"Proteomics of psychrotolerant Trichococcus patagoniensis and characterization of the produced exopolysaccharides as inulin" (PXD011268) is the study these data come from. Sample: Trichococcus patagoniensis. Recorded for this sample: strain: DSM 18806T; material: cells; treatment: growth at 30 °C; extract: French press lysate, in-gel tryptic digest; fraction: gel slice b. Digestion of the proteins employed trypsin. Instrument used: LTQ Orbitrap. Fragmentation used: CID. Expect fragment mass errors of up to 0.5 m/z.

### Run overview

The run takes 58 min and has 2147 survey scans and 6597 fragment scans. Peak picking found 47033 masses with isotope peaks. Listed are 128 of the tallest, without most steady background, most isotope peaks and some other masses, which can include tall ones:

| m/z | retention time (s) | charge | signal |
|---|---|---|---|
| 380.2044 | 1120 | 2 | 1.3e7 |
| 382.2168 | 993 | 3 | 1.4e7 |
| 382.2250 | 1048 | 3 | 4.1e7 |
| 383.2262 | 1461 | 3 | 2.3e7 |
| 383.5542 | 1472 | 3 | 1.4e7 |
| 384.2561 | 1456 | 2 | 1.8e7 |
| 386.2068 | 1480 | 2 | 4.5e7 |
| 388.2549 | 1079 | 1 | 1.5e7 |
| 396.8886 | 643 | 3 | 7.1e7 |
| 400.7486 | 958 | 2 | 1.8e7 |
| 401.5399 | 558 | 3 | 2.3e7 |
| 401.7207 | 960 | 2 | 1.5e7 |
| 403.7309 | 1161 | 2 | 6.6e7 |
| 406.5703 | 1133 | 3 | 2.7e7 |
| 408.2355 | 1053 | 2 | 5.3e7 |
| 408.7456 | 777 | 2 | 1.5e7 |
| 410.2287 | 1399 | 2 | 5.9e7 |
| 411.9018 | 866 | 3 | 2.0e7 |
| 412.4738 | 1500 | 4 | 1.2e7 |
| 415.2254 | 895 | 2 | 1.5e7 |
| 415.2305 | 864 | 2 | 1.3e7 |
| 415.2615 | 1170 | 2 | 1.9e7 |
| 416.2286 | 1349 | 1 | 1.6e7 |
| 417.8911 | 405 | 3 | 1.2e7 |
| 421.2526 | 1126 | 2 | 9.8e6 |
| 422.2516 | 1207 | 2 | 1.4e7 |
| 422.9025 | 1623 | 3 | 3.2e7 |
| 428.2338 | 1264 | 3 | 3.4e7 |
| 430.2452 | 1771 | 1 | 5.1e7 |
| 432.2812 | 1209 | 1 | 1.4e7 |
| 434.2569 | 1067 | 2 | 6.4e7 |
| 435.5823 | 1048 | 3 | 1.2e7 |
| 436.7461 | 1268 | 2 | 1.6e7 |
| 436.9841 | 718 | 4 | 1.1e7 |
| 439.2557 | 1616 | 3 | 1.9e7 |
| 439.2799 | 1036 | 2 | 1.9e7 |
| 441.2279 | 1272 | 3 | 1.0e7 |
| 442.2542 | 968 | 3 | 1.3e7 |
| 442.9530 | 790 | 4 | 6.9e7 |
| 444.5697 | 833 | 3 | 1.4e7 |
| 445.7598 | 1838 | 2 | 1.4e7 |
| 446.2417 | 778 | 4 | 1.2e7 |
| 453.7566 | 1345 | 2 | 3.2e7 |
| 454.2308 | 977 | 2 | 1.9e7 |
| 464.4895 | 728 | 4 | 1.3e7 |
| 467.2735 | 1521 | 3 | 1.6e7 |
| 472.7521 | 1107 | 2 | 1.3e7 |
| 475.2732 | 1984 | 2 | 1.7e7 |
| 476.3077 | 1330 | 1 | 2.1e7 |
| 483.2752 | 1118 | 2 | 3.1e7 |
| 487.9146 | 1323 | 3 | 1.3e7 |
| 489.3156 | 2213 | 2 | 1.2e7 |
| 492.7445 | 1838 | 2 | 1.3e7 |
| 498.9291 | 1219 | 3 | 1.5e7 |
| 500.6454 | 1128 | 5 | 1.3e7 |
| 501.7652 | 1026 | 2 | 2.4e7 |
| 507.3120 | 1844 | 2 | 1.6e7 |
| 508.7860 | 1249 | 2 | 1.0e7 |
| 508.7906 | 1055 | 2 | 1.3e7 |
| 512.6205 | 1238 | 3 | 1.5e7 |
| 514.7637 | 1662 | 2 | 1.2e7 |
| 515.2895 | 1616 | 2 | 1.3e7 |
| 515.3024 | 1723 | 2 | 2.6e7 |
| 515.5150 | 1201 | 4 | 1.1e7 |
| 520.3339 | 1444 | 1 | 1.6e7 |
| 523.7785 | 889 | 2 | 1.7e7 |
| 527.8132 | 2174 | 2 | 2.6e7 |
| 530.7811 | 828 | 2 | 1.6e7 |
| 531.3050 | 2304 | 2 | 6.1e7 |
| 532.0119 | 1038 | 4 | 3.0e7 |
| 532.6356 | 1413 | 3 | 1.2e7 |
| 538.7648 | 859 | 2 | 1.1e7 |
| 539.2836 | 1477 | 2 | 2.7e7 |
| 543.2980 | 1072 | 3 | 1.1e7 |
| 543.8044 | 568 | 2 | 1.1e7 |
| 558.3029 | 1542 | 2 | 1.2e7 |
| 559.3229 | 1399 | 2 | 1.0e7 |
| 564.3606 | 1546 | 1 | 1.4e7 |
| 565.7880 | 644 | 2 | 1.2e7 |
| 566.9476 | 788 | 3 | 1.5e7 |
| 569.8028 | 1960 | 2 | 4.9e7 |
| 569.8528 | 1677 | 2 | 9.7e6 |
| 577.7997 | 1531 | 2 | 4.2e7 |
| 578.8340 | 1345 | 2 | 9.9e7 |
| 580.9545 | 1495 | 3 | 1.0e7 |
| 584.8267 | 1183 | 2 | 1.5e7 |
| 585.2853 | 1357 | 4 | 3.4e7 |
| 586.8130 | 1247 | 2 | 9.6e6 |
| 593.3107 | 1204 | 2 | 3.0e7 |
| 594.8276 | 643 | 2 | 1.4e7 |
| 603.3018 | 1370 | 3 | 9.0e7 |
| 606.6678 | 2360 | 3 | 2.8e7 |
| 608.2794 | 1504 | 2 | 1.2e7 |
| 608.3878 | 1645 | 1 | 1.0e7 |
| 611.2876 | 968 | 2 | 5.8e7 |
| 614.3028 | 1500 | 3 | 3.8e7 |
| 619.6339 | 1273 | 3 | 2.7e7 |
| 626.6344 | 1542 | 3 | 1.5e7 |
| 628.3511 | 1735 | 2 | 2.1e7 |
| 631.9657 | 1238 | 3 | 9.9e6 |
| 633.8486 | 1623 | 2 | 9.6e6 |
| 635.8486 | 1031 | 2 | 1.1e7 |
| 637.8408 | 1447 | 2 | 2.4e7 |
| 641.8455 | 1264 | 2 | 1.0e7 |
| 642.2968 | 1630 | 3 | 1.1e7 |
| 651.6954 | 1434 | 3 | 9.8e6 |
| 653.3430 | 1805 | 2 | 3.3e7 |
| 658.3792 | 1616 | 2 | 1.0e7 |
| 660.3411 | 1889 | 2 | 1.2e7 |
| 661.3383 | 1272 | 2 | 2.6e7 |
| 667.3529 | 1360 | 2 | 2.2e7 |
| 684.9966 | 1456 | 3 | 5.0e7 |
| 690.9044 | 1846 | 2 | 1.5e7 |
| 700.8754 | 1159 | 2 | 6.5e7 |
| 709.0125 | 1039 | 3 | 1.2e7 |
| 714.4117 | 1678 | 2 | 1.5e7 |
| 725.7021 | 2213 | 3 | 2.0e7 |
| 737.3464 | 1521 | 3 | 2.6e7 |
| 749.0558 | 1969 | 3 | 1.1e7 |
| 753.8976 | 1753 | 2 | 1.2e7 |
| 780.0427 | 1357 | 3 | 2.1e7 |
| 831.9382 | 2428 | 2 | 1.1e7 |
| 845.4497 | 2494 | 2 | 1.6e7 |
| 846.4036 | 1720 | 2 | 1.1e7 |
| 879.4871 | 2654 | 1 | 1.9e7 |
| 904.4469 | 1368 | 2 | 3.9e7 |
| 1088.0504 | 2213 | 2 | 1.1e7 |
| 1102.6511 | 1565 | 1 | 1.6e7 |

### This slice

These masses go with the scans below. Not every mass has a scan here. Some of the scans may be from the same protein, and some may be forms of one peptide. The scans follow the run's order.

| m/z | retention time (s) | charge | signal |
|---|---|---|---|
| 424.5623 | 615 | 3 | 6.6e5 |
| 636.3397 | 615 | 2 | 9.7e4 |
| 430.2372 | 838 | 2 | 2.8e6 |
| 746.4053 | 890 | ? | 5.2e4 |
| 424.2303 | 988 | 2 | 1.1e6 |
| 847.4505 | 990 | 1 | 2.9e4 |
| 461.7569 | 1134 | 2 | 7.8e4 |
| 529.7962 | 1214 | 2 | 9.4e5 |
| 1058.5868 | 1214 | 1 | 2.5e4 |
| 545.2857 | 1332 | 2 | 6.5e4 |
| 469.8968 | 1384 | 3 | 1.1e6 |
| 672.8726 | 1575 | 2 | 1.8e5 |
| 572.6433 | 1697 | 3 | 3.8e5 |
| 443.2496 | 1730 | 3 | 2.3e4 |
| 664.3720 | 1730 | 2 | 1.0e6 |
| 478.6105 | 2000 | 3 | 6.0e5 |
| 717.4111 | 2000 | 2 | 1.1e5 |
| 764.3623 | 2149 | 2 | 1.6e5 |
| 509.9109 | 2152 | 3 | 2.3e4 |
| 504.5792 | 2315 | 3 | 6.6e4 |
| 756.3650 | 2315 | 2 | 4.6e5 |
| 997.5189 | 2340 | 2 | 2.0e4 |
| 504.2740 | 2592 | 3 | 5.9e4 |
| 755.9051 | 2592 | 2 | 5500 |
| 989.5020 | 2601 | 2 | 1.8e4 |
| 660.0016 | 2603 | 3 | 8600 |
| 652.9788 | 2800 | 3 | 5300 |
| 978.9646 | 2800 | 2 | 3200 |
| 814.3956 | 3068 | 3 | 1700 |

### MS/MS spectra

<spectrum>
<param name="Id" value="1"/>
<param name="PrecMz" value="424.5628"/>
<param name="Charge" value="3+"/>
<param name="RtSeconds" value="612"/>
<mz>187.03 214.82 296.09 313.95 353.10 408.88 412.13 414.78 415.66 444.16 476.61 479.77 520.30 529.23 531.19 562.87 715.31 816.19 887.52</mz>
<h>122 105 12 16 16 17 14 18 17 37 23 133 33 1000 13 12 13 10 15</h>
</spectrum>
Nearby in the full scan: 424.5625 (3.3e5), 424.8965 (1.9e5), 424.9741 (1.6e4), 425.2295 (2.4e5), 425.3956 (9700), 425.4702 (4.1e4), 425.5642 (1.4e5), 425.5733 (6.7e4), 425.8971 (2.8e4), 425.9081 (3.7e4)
Fragment assignments: 187.03 -> a2 | 214.82 -> b2 | 444.16 -> y9(2+) | 479.77 -> y10(2+) | 520.30 -> y11-H2O(2+) | 529.23 -> y11(2+) | 816.19 -> y8
Top hit: TIVAATSSGHTAR
Assignment confidence: probable
Close rivals: n/a

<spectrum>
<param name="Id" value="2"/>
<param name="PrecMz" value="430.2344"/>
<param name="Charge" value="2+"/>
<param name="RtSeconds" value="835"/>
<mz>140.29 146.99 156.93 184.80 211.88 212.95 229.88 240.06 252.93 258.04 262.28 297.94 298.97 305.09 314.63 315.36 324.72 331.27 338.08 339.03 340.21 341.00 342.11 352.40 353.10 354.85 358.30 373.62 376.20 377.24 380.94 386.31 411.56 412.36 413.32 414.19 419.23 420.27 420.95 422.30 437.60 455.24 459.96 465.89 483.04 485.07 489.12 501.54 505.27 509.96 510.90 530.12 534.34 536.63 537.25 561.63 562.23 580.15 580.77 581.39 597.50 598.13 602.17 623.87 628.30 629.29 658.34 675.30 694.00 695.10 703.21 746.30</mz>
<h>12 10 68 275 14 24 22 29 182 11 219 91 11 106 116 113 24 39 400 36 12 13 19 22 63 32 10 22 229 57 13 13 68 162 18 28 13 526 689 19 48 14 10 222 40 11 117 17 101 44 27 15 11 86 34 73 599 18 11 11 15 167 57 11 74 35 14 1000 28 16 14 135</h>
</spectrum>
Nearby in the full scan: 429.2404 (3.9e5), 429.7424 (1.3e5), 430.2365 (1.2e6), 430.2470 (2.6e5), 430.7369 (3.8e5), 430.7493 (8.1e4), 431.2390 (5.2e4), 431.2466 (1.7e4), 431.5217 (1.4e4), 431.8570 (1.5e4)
Fragment assignments: 252.93 -> y4(2+) | 262.28 -> y2 | 297.94 -> b3 | 338.08 -> y6(2+) | 373.62 -> y7(2+) | 420.95 -> precursor-H2O(2+) | 483.04 -> b5 | 505.27 -> y4 | 562.23 -> y5 | 598.13 -> b6 | 675.30 -> y6 | 746.30 -> y7
Top hit: IAIGQDSR
Assignment confidence: secure
Close rivals: n/a

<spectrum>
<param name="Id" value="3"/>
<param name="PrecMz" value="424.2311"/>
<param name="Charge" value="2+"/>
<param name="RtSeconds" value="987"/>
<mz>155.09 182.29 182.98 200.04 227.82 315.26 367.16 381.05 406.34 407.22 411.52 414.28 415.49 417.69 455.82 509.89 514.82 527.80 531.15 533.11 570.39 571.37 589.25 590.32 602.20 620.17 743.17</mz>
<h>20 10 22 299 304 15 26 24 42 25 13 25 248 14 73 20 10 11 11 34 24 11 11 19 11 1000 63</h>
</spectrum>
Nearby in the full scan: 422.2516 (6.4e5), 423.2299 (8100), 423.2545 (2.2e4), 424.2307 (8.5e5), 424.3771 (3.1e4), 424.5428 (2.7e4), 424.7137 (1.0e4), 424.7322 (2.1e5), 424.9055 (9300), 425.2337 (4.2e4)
Fragment assignments: 200.04 -> a2 | 227.82 -> b2 | 367.16 -> y7(2+) | 533.11 -> y5 | 620.17 -> y6
Top hit: NISLSGEK
Assignment confidence: secure
Close rivals: n/a

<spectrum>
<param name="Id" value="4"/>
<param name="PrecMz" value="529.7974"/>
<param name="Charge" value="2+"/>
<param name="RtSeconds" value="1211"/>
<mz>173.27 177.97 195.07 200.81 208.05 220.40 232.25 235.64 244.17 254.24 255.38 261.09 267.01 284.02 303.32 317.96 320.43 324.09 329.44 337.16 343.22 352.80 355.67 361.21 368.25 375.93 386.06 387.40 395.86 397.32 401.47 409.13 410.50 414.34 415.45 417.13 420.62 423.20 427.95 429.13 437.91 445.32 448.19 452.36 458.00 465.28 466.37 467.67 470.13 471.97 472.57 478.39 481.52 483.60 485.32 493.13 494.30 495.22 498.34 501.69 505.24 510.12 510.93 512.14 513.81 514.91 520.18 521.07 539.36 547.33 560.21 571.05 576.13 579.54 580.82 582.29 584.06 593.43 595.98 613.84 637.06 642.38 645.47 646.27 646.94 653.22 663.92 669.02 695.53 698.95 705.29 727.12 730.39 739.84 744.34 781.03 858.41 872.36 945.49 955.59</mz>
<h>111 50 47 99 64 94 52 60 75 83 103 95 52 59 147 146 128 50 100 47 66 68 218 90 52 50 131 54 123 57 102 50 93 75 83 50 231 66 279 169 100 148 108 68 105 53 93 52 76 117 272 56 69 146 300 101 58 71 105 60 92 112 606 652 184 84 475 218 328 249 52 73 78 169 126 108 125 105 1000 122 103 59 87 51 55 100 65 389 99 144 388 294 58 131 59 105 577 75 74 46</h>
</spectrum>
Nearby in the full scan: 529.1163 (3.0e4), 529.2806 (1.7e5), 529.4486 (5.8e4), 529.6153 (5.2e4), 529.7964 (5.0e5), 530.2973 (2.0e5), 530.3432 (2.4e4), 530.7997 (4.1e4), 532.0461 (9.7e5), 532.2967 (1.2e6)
Fragment assignments: 244.17 -> y2-NH3 | 261.09 -> y2 | 445.32 -> y4 | 730.39 -> y7 | 858.41 -> y8
Top hit: SIQDAVIANK
Assignment confidence: probable
Close rivals: n/a

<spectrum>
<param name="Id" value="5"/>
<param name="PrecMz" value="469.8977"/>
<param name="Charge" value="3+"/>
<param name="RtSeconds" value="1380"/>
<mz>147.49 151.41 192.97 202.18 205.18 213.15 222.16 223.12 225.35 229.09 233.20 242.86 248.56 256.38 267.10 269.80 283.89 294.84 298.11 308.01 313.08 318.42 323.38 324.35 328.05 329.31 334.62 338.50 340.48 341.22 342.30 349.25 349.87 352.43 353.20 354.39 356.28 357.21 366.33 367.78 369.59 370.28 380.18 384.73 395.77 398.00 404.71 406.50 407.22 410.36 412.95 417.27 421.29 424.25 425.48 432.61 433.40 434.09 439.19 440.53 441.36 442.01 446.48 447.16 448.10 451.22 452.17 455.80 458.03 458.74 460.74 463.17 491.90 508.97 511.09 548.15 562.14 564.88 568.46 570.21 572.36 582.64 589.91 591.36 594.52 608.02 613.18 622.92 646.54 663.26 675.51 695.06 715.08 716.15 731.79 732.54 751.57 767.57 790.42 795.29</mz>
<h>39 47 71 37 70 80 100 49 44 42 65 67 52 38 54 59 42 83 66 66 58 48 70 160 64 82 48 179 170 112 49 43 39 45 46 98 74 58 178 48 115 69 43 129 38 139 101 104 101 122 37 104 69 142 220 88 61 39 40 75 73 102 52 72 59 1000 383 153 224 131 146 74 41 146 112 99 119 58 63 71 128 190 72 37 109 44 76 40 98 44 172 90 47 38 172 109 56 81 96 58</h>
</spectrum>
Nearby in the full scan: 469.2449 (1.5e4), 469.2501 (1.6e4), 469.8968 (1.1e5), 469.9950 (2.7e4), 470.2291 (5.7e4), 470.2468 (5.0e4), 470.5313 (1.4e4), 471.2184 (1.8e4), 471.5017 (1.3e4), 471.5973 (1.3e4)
Fragment assignments: -
Top hit: unknown

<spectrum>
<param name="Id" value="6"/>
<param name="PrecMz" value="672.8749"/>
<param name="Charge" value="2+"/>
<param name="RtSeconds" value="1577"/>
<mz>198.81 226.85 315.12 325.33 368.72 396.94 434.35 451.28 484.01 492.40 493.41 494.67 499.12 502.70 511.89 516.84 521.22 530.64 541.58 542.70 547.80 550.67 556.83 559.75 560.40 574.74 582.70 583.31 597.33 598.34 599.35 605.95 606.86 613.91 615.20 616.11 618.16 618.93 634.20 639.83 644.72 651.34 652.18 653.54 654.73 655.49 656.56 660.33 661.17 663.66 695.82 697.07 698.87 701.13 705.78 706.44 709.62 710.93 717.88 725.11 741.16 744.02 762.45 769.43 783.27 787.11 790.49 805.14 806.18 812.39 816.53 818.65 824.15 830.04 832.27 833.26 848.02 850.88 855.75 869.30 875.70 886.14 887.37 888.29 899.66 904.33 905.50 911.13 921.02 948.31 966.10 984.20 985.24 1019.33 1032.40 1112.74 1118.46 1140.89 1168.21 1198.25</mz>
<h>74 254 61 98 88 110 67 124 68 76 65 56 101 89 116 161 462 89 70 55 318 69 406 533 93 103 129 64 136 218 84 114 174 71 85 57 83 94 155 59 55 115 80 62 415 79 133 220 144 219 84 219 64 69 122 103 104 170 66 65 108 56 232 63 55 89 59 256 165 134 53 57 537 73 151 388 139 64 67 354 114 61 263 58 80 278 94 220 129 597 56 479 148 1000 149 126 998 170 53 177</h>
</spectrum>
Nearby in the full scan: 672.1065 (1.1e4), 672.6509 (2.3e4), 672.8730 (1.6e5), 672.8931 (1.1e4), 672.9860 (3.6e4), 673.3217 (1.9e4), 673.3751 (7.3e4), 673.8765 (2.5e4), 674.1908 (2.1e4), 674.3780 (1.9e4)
Fragment assignments: 226.85 -> b2 | 315.12 -> y3-H2O | 396.94 -> b4 | 484.01 -> a5 | 521.22 -> y5 | 559.75 -> y11(2+) | 583.31 -> b6 | 634.20 -> y6 | 663.66 -> precursor-H2O(2+) | 824.15 -> b8 | 833.26 -> y8 | 948.31 -> y9 | 1019.33 -> y10 | 1118.46 -> y11
Top hit: LLVADAQLSTEGK
Assignment confidence: secure
Close rivals: n/a

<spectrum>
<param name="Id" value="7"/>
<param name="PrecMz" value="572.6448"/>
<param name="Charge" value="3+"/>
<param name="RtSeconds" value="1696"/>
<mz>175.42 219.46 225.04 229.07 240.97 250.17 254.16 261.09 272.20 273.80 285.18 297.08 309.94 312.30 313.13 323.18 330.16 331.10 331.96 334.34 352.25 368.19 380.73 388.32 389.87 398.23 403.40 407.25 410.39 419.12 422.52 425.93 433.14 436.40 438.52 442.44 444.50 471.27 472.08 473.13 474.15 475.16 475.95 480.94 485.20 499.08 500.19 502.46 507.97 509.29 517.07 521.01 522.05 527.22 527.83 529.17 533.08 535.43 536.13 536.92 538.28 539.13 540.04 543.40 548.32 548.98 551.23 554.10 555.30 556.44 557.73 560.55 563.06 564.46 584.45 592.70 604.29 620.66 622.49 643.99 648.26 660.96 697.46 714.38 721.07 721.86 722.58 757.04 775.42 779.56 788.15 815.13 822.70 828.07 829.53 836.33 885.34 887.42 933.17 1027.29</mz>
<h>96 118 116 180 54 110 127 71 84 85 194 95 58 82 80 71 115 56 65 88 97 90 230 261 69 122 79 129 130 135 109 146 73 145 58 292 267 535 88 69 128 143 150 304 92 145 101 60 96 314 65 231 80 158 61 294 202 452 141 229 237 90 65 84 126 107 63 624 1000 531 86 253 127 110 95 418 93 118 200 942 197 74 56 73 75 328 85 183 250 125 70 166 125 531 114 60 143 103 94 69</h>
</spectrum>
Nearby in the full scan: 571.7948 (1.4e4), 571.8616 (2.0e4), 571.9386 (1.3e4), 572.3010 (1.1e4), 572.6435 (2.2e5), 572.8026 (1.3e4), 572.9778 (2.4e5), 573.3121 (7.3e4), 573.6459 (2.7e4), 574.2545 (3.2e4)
Fragment assignments: 273.80 -> y2 | 444.50 -> y8(2+) | 471.27 -> b9(2+) | 475.95 -> y4 | 533.08 -> y5 | 535.43 -> b10(2+) | 536.92 -> y10(2+) | 592.70 -> b11(2+) | 620.66 -> b12(2+) | 643.99 -> b6 | 721.86 -> b14(2+) | 828.07 -> b8
Top hit: MEKAALLALQNGSDVR
Assignment confidence: secure
Close rivals: n/a

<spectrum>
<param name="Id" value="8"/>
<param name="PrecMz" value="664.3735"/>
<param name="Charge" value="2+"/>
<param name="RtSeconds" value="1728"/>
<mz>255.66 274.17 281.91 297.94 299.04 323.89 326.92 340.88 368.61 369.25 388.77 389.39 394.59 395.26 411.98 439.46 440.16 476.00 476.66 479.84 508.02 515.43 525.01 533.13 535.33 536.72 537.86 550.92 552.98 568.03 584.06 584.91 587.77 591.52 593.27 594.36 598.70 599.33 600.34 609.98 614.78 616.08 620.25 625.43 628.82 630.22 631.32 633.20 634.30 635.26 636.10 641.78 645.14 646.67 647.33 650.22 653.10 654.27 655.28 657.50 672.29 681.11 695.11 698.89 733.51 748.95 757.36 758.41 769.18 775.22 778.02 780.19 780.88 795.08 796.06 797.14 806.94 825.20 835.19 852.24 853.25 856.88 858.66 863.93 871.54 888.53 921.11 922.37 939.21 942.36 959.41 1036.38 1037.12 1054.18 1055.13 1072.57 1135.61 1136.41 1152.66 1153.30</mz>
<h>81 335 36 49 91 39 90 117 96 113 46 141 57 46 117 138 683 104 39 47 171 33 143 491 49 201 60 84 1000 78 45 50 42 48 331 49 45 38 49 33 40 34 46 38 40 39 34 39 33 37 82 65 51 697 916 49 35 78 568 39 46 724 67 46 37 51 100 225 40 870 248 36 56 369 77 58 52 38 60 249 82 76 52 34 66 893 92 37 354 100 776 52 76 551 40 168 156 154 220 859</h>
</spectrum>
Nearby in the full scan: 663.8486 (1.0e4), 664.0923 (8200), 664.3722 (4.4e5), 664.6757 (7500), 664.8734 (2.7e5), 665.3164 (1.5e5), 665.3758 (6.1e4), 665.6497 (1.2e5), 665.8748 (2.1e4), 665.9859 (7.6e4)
Compared with scan 7, this peptide measures about 388.18 Da lighter. The peaks in common include scan 7's y2, y4, y5 and y10(2+). Moved by the same mass: scan 7's b8 to 440.16 (b5 here).
Fragment assignments: 274.17 -> y2 | 369.25 -> b4 | 440.16 -> b5 | 476.00 -> y4 | 533.13 -> y5 | 535.33 -> b6-H2O | 536.72 -> y10(2+) | 593.27 -> y11(2+) | 630.22 -> y6-NH3 | 647.33 -> y6 | 655.28 -> precursor-H2O(2+) | 681.11 -> b7 | 775.22 -> y7 | 852.24 -> b9 | 853.25 -> b9 13C | 888.53 -> y8 | 922.37 -> b10-NH3 | 939.21 -> b10 | 942.36 -> y9-NH3 | 959.41 -> y9 | 1036.38 -> b11-H2O | 1054.18 -> b11 | 1055.13 -> b11 13C | 1072.57 -> y10 | 1135.61 -> b12-H2O | 1153.30 -> b12
Top hit: AALLALQNGSDVR
Assignment confidence: secure
Close rivals: n/a

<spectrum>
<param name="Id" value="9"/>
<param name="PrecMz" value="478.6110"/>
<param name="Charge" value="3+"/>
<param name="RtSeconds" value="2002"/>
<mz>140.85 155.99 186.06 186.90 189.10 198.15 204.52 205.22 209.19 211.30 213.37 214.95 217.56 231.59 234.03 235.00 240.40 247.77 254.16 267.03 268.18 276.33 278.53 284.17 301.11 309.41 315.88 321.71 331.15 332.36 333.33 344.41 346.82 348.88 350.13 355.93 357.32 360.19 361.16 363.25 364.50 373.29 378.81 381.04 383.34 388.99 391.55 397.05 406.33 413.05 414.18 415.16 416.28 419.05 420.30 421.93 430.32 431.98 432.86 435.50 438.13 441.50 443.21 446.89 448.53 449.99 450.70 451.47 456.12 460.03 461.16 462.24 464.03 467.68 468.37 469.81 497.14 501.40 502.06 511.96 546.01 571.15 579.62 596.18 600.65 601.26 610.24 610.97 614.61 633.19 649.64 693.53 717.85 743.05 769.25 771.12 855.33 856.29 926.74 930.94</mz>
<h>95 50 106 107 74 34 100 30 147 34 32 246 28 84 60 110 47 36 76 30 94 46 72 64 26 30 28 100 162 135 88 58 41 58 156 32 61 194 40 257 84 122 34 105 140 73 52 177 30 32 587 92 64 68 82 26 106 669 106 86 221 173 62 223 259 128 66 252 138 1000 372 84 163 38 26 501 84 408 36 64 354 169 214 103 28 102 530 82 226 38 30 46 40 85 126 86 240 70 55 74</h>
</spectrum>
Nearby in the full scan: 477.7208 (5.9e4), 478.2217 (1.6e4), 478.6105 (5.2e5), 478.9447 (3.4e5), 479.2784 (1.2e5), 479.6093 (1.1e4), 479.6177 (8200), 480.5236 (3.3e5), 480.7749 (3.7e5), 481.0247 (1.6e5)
Fragment assignments: 214.95 -> b2 | 431.98 -> y4 or y8(2+) | 501.40 -> b9(2+) | 546.01 -> y10(2+) | 571.15 -> b5 | 579.62 -> b11(2+) | 610.24 -> y11(2+) | 855.33 -> b8 | 856.29 -> b8 13C
Top hit: TLEQVGKVFGVTR
Assignment confidence: probable
Close rivals: n/a

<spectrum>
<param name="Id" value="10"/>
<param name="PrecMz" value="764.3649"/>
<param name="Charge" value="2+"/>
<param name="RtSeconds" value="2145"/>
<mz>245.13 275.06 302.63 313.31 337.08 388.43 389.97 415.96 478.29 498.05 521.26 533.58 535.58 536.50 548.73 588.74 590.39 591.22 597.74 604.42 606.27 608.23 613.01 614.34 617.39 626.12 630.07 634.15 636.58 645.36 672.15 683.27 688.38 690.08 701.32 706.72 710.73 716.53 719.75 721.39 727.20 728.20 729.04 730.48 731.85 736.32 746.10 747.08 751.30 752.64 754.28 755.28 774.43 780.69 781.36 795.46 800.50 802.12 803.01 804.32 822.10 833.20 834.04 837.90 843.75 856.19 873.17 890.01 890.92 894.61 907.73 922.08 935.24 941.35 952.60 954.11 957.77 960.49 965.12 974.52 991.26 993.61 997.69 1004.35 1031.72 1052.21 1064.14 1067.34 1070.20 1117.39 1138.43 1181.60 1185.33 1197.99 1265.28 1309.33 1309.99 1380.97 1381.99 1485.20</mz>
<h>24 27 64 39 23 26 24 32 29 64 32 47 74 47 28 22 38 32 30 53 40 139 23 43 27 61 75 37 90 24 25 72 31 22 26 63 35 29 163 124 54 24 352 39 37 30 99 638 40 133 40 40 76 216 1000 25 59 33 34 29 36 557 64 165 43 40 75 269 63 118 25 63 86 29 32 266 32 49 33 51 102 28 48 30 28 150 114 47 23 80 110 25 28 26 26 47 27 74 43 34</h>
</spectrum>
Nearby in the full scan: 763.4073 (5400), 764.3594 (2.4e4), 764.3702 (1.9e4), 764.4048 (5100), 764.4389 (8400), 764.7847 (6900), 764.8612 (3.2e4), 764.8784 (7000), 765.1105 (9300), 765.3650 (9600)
Fragment assignments: 389.97 -> y3 | 634.15 -> b6 | 719.75 -> y12-H2O(2+) | 729.04 -> y12(2+) | 747.08 -> b7 | 781.36 -> y6 | 894.61 -> y7 | 991.26 -> b9 | 1052.21 -> y9 | 1138.43 -> b10 | 1181.60 -> y10
Top hit: AM[Oxidation]QEGTIPFFENK
Assignment confidence: secure
Close rivals: n/a

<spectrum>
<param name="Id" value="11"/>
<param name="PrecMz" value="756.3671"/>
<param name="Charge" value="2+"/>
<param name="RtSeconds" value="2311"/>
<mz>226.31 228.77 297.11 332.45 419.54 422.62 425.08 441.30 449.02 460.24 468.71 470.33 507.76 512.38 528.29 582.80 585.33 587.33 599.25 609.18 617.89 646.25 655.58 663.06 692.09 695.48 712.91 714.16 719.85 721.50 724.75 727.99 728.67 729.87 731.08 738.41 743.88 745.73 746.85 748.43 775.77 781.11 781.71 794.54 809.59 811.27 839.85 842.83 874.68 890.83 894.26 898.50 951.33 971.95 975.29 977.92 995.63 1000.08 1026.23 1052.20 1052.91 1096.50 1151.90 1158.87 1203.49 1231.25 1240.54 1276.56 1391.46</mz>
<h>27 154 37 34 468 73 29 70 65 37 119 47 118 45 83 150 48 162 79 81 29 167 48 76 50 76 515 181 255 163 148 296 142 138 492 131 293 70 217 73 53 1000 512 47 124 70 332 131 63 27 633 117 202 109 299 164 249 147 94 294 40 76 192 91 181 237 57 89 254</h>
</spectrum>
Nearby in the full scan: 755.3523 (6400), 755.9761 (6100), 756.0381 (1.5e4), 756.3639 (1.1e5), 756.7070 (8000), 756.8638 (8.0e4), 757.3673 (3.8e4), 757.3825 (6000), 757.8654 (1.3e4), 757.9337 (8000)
Relative to scan 10, the neutral mass is about 16.00 Da lighter. The peaks in common include scan 10's y6, y7 and y9. Shifted by that mass: scan 10's b6 to 617.89, b7 to 731.08, b9 to 975.29.
Fragment assignments: 460.24 -> b4 | 617.89 -> b6 | 646.25 -> y11-H2O(2+) | 731.08 -> b7 | 781.11 -> y6 | 811.27 -> b8-NH3 | 894.26 -> y7 | 975.29 -> b9 | 1052.20 -> y9
Top hit: AMQEGTIPFFENK
Assignment confidence: secure
Close rivals: n/a

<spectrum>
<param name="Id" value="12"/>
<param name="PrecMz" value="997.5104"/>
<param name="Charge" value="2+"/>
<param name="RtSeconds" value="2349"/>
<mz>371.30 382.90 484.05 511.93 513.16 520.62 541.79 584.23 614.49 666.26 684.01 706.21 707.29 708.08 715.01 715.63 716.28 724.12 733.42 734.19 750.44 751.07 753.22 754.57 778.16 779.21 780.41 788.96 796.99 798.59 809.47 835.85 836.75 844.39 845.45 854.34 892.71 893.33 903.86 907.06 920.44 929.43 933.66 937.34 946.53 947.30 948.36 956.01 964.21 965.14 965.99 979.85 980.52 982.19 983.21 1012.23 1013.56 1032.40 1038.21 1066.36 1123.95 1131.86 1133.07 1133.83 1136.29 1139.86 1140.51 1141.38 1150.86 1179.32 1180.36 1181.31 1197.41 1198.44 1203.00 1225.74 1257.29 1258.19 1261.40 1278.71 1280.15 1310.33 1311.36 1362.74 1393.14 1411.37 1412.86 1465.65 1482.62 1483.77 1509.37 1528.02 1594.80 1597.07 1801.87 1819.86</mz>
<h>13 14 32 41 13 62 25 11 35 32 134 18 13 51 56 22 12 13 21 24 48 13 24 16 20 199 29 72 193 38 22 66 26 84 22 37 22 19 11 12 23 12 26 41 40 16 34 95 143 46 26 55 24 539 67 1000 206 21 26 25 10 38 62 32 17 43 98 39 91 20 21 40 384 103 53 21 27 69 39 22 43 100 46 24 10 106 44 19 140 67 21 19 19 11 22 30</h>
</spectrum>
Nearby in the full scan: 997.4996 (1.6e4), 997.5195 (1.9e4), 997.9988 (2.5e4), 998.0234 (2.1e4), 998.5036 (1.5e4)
Fragment assignments: 484.05 -> a5 | 511.93 -> b5 | 666.26 -> b7-H2O | 684.01 -> b7 | 715.01 -> y5 | 779.21 -> b8-H2O | 780.41 -> b8-H2O 13C | 796.99 -> b8 | 844.39 -> y6 | 845.45 -> y6 13C | 854.34 -> b9 | 964.21 -> b10-H2O | 965.14 -> b10-H2O 13C | 982.19 -> b10 | 983.21 -> b10 13C | 1012.23 -> y8 | 1140.51 -> y9 | 1141.38 -> y9 13C | 1179.32 -> y10-H2O | 1180.36 -> y10-NH3 | 1197.41 -> y10 | 1198.44 -> y10 13C | 1261.40 -> b13-H2O | 1310.33 -> y11 | 1311.36 -> y11 13C | 1411.37 -> y12 | 1482.62 -> y13 | 1483.77 -> y13 13C
Top hit: LGDLIATLGQPAETM[Oxidation]EYR
Assignment confidence: secure
Close rivals: n/a

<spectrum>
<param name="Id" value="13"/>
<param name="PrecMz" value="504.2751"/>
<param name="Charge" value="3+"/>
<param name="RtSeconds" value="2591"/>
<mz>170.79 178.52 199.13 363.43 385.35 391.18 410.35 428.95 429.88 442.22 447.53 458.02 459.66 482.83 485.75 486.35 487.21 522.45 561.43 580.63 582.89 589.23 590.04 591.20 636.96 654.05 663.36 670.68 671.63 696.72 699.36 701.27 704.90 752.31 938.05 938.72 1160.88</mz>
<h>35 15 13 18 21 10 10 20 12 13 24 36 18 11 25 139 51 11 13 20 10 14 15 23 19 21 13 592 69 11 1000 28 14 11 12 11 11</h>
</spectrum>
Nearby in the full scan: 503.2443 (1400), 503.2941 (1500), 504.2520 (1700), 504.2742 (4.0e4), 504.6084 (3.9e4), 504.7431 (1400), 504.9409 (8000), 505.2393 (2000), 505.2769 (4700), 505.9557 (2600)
Fragment assignments: 447.53 -> y11(3+) | 670.68 -> y11(2+) | 699.36 -> y12(2+)
Top hit: IGYGFVDWLQKGK
Assignment confidence: secure
Close rivals: n/a

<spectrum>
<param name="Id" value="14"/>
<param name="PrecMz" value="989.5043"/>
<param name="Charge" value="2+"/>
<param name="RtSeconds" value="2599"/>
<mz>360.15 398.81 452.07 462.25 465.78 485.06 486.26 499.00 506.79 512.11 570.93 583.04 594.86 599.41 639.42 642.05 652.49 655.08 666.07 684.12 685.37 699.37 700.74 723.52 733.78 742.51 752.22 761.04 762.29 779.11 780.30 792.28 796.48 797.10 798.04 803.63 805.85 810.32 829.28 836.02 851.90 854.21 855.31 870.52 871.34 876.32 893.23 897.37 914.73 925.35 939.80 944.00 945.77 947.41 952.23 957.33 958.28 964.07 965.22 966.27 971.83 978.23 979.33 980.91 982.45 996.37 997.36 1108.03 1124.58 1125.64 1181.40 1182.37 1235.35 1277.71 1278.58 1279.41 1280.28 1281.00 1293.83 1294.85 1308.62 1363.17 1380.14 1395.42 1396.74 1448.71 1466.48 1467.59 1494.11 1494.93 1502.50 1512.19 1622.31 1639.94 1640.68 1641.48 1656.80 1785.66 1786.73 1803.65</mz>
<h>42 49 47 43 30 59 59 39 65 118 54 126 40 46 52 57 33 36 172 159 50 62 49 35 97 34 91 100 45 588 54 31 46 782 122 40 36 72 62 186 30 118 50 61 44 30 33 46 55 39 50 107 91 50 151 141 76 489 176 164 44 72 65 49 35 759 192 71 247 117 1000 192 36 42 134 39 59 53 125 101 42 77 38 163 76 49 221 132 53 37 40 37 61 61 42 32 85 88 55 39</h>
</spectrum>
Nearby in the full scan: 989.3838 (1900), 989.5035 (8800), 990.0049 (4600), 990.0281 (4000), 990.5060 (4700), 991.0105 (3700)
Relative to scan 12, this peptide measures about 16.01 Da lighter. Shared peaks include scan 12's b5, b7, b8, b9 and b10. Moved by the same mass: that scan's y8 to 996.37, y9 to 1124.58, y10 to 1181.40, y12 to 1395.42, y13 to 1466.48.
Fragment assignments: 512.11 -> b5 | 583.04 -> b6 | 666.07 -> b7-H2O | 684.12 -> b7 | 733.78 -> y13(2+) | 779.11 -> b8-H2O | 780.30 -> b8-H2O 13C | 797.10 -> b8 | 798.04 -> b8 13C | 854.21 -> b9 | 855.31 -> b9 13C | 978.23 -> y8-H2O | 982.45 -> b10 | 996.37 -> y8 | 997.36 -> y8 13C | 1124.58 -> y9 | 1125.64 -> y9 13C | 1181.40 -> y10 | 1182.37 -> y10 13C | 1395.42 -> y12 | 1466.48 -> y13 | 1467.59 -> y13 13C | 1640.68 -> b16 | 1785.66 -> b17-H2O | 1803.65 -> b17
Top hit: LGDLIATLGQPAETMEYR
Assignment confidence: secure
Close rivals: n/a

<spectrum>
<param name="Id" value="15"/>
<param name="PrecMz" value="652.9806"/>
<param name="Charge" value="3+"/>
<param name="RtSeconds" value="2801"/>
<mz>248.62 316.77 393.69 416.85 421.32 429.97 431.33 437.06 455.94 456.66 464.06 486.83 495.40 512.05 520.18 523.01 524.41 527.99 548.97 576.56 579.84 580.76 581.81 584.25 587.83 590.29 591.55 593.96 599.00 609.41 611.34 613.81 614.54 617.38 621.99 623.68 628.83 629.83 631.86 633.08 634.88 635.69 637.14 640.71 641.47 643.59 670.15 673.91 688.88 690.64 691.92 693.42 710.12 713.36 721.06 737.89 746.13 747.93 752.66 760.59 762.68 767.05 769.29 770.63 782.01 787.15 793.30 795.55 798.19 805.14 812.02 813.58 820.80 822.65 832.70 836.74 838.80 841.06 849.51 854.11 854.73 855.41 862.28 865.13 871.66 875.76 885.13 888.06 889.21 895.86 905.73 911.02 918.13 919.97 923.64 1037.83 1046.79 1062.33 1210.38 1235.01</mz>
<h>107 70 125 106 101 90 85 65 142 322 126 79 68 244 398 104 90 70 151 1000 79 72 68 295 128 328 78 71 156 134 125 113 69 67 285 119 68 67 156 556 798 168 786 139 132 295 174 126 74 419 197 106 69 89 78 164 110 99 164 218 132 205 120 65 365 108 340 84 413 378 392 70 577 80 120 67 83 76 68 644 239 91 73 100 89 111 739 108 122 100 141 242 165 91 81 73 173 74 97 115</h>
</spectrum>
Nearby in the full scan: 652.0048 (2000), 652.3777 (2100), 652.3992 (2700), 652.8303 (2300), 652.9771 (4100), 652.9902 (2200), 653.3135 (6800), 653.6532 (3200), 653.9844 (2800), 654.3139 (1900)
Fragment assignments: 316.77 -> b3 | 456.66 -> y8(2+) | 464.06 -> y4 | 520.18 -> y9(2+) | 576.56 -> y10(2+) | 593.96 -> y5-NH3 | 633.08 -> y11(2+) | 673.91 -> b6-H2O or b12(2+) | 690.64 -> y12(2+) | 691.92 -> b6 | 782.01 -> y7 | 787.15 -> b7-H2O | 805.14 -> b7 | 820.80 -> y14(2+) | 885.13 -> y15(2+) | 905.73 -> b16(2+) | 911.02 -> y8 | 918.13 -> b8
Top hit: GMQFLDLIQEGNM[Oxidation]GLM[Oxidation]K
Assignment confidence: secure
Close rivals: n/a

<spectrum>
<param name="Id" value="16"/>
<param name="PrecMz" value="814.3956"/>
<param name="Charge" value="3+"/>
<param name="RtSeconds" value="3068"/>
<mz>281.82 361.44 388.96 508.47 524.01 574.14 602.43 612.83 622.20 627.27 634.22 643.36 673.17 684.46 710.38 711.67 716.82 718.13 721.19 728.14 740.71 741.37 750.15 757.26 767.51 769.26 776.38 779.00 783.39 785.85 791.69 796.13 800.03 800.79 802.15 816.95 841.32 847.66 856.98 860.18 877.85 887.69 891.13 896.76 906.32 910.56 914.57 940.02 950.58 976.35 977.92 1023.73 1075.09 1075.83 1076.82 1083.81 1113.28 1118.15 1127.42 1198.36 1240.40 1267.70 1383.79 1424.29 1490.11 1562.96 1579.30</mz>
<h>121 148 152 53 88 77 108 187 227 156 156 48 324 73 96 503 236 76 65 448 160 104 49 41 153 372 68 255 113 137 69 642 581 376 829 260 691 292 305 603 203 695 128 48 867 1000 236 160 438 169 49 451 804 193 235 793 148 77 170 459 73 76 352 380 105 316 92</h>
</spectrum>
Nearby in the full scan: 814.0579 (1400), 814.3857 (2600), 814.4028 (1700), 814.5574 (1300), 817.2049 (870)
Fragment assignments: -
Top hit: no peptide assigned

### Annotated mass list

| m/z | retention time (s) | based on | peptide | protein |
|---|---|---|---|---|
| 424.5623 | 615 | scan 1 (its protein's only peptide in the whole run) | TIVAATSSGHTAR | Pyruvate kinase (A0A2T5IPF3) (rests on one peptide) |
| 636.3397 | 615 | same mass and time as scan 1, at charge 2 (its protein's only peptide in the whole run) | TIVAATSSGHTAR | Pyruvate kinase (A0A2T5IPF3) (rests on one peptide) |
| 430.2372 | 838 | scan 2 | IAIGQDSR | Phosphomannomutase (A0A2T5IQT0) |
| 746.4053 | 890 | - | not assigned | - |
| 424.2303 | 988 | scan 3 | NISLSGEK | Phosphomannomutase (A0A2T5IQT0) |
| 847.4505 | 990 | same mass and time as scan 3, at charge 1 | NISLSGEK | Phosphomannomutase (A0A2T5IQT0) |
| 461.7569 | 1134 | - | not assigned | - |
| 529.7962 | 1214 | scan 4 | SIQDAVIANK | Phosphomannomutase (A0A2T5IQT0) |
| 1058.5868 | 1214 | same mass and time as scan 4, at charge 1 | SIQDAVIANK | Phosphomannomutase (A0A2T5IQT0) |
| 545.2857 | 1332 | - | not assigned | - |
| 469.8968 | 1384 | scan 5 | not assigned | - |
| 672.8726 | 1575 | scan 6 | LLVADAQLSTEGK | Phosphomannomutase (A0A2T5IQT0) |
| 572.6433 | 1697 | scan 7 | MEKAALLALQNGSDVR | Phosphomannomutase (A0A2T5IQT0) |
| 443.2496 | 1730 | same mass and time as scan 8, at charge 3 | AALLALQNGSDVR | Phosphomannomutase (A0A2T5IQT0) |
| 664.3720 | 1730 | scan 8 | AALLALQNGSDVR | Phosphomannomutase (A0A2T5IQT0) |
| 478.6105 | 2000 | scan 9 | TLEQVGKVFGVTR | sigA |
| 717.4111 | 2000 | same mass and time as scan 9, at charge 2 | TLEQVGKVFGVTR | sigA |
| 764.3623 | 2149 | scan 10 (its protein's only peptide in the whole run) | AM[Oxidation]QEGTIPFFENK | Uncharacterized protein (A0A2T5IQE3) (rests on one peptide) |
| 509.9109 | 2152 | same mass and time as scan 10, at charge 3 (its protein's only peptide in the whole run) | AM[Oxidation]QEGTIPFFENK | Uncharacterized protein (A0A2T5IQE3) (rests on one peptide) |
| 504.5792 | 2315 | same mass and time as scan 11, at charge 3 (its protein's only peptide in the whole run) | AMQEGTIPFFENK | Uncharacterized protein (A0A2T5IQE3) (rests on one peptide) |
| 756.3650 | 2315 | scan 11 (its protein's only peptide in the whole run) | AMQEGTIPFFENK | Uncharacterized protein (A0A2T5IQE3) (rests on one peptide) |
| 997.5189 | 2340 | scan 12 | LGDLIATLGQPAETM[Oxidation]EYR | Phosphomannomutase (A0A2T5IQT0) |
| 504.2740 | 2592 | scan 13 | IGYGFVDWLQKGK | Phosphomannomutase (A0A2T5IQT0) |
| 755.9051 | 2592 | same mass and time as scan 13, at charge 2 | IGYGFVDWLQKGK | Phosphomannomutase (A0A2T5IQT0) |
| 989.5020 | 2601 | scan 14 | LGDLIATLGQPAETMEYR | Phosphomannomutase (A0A2T5IQT0) |
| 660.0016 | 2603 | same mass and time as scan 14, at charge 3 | LGDLIATLGQPAETMEYR | Phosphomannomutase (A0A2T5IQT0) |
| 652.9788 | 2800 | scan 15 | GMQFLDLIQEGNM[Oxidation]GLM[Oxidation]K | sigA |
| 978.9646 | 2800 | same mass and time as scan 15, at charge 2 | GMQFLDLIQEGNM[Oxidation]GLM[Oxidation]K | sigA |
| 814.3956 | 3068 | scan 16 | not assigned | - |

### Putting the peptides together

- Scans 2, 3, 4, 6, 7, 8, 12, 13 and 14: 8 peptides of Phosphomannomutase (C8U37_10129, A0A2T5IQT0). These scans cover residues 2-17, 38-58, 62-69, 254-263, 382-394 and 396-413 of its 511 residues.
- Scans 9 and 15: 2 peptides of RNA polymerase sigma factor SigA (sigA, A0A2T5ILM1). These scans cover residues 163-179 and 337-349 of its 377 residues.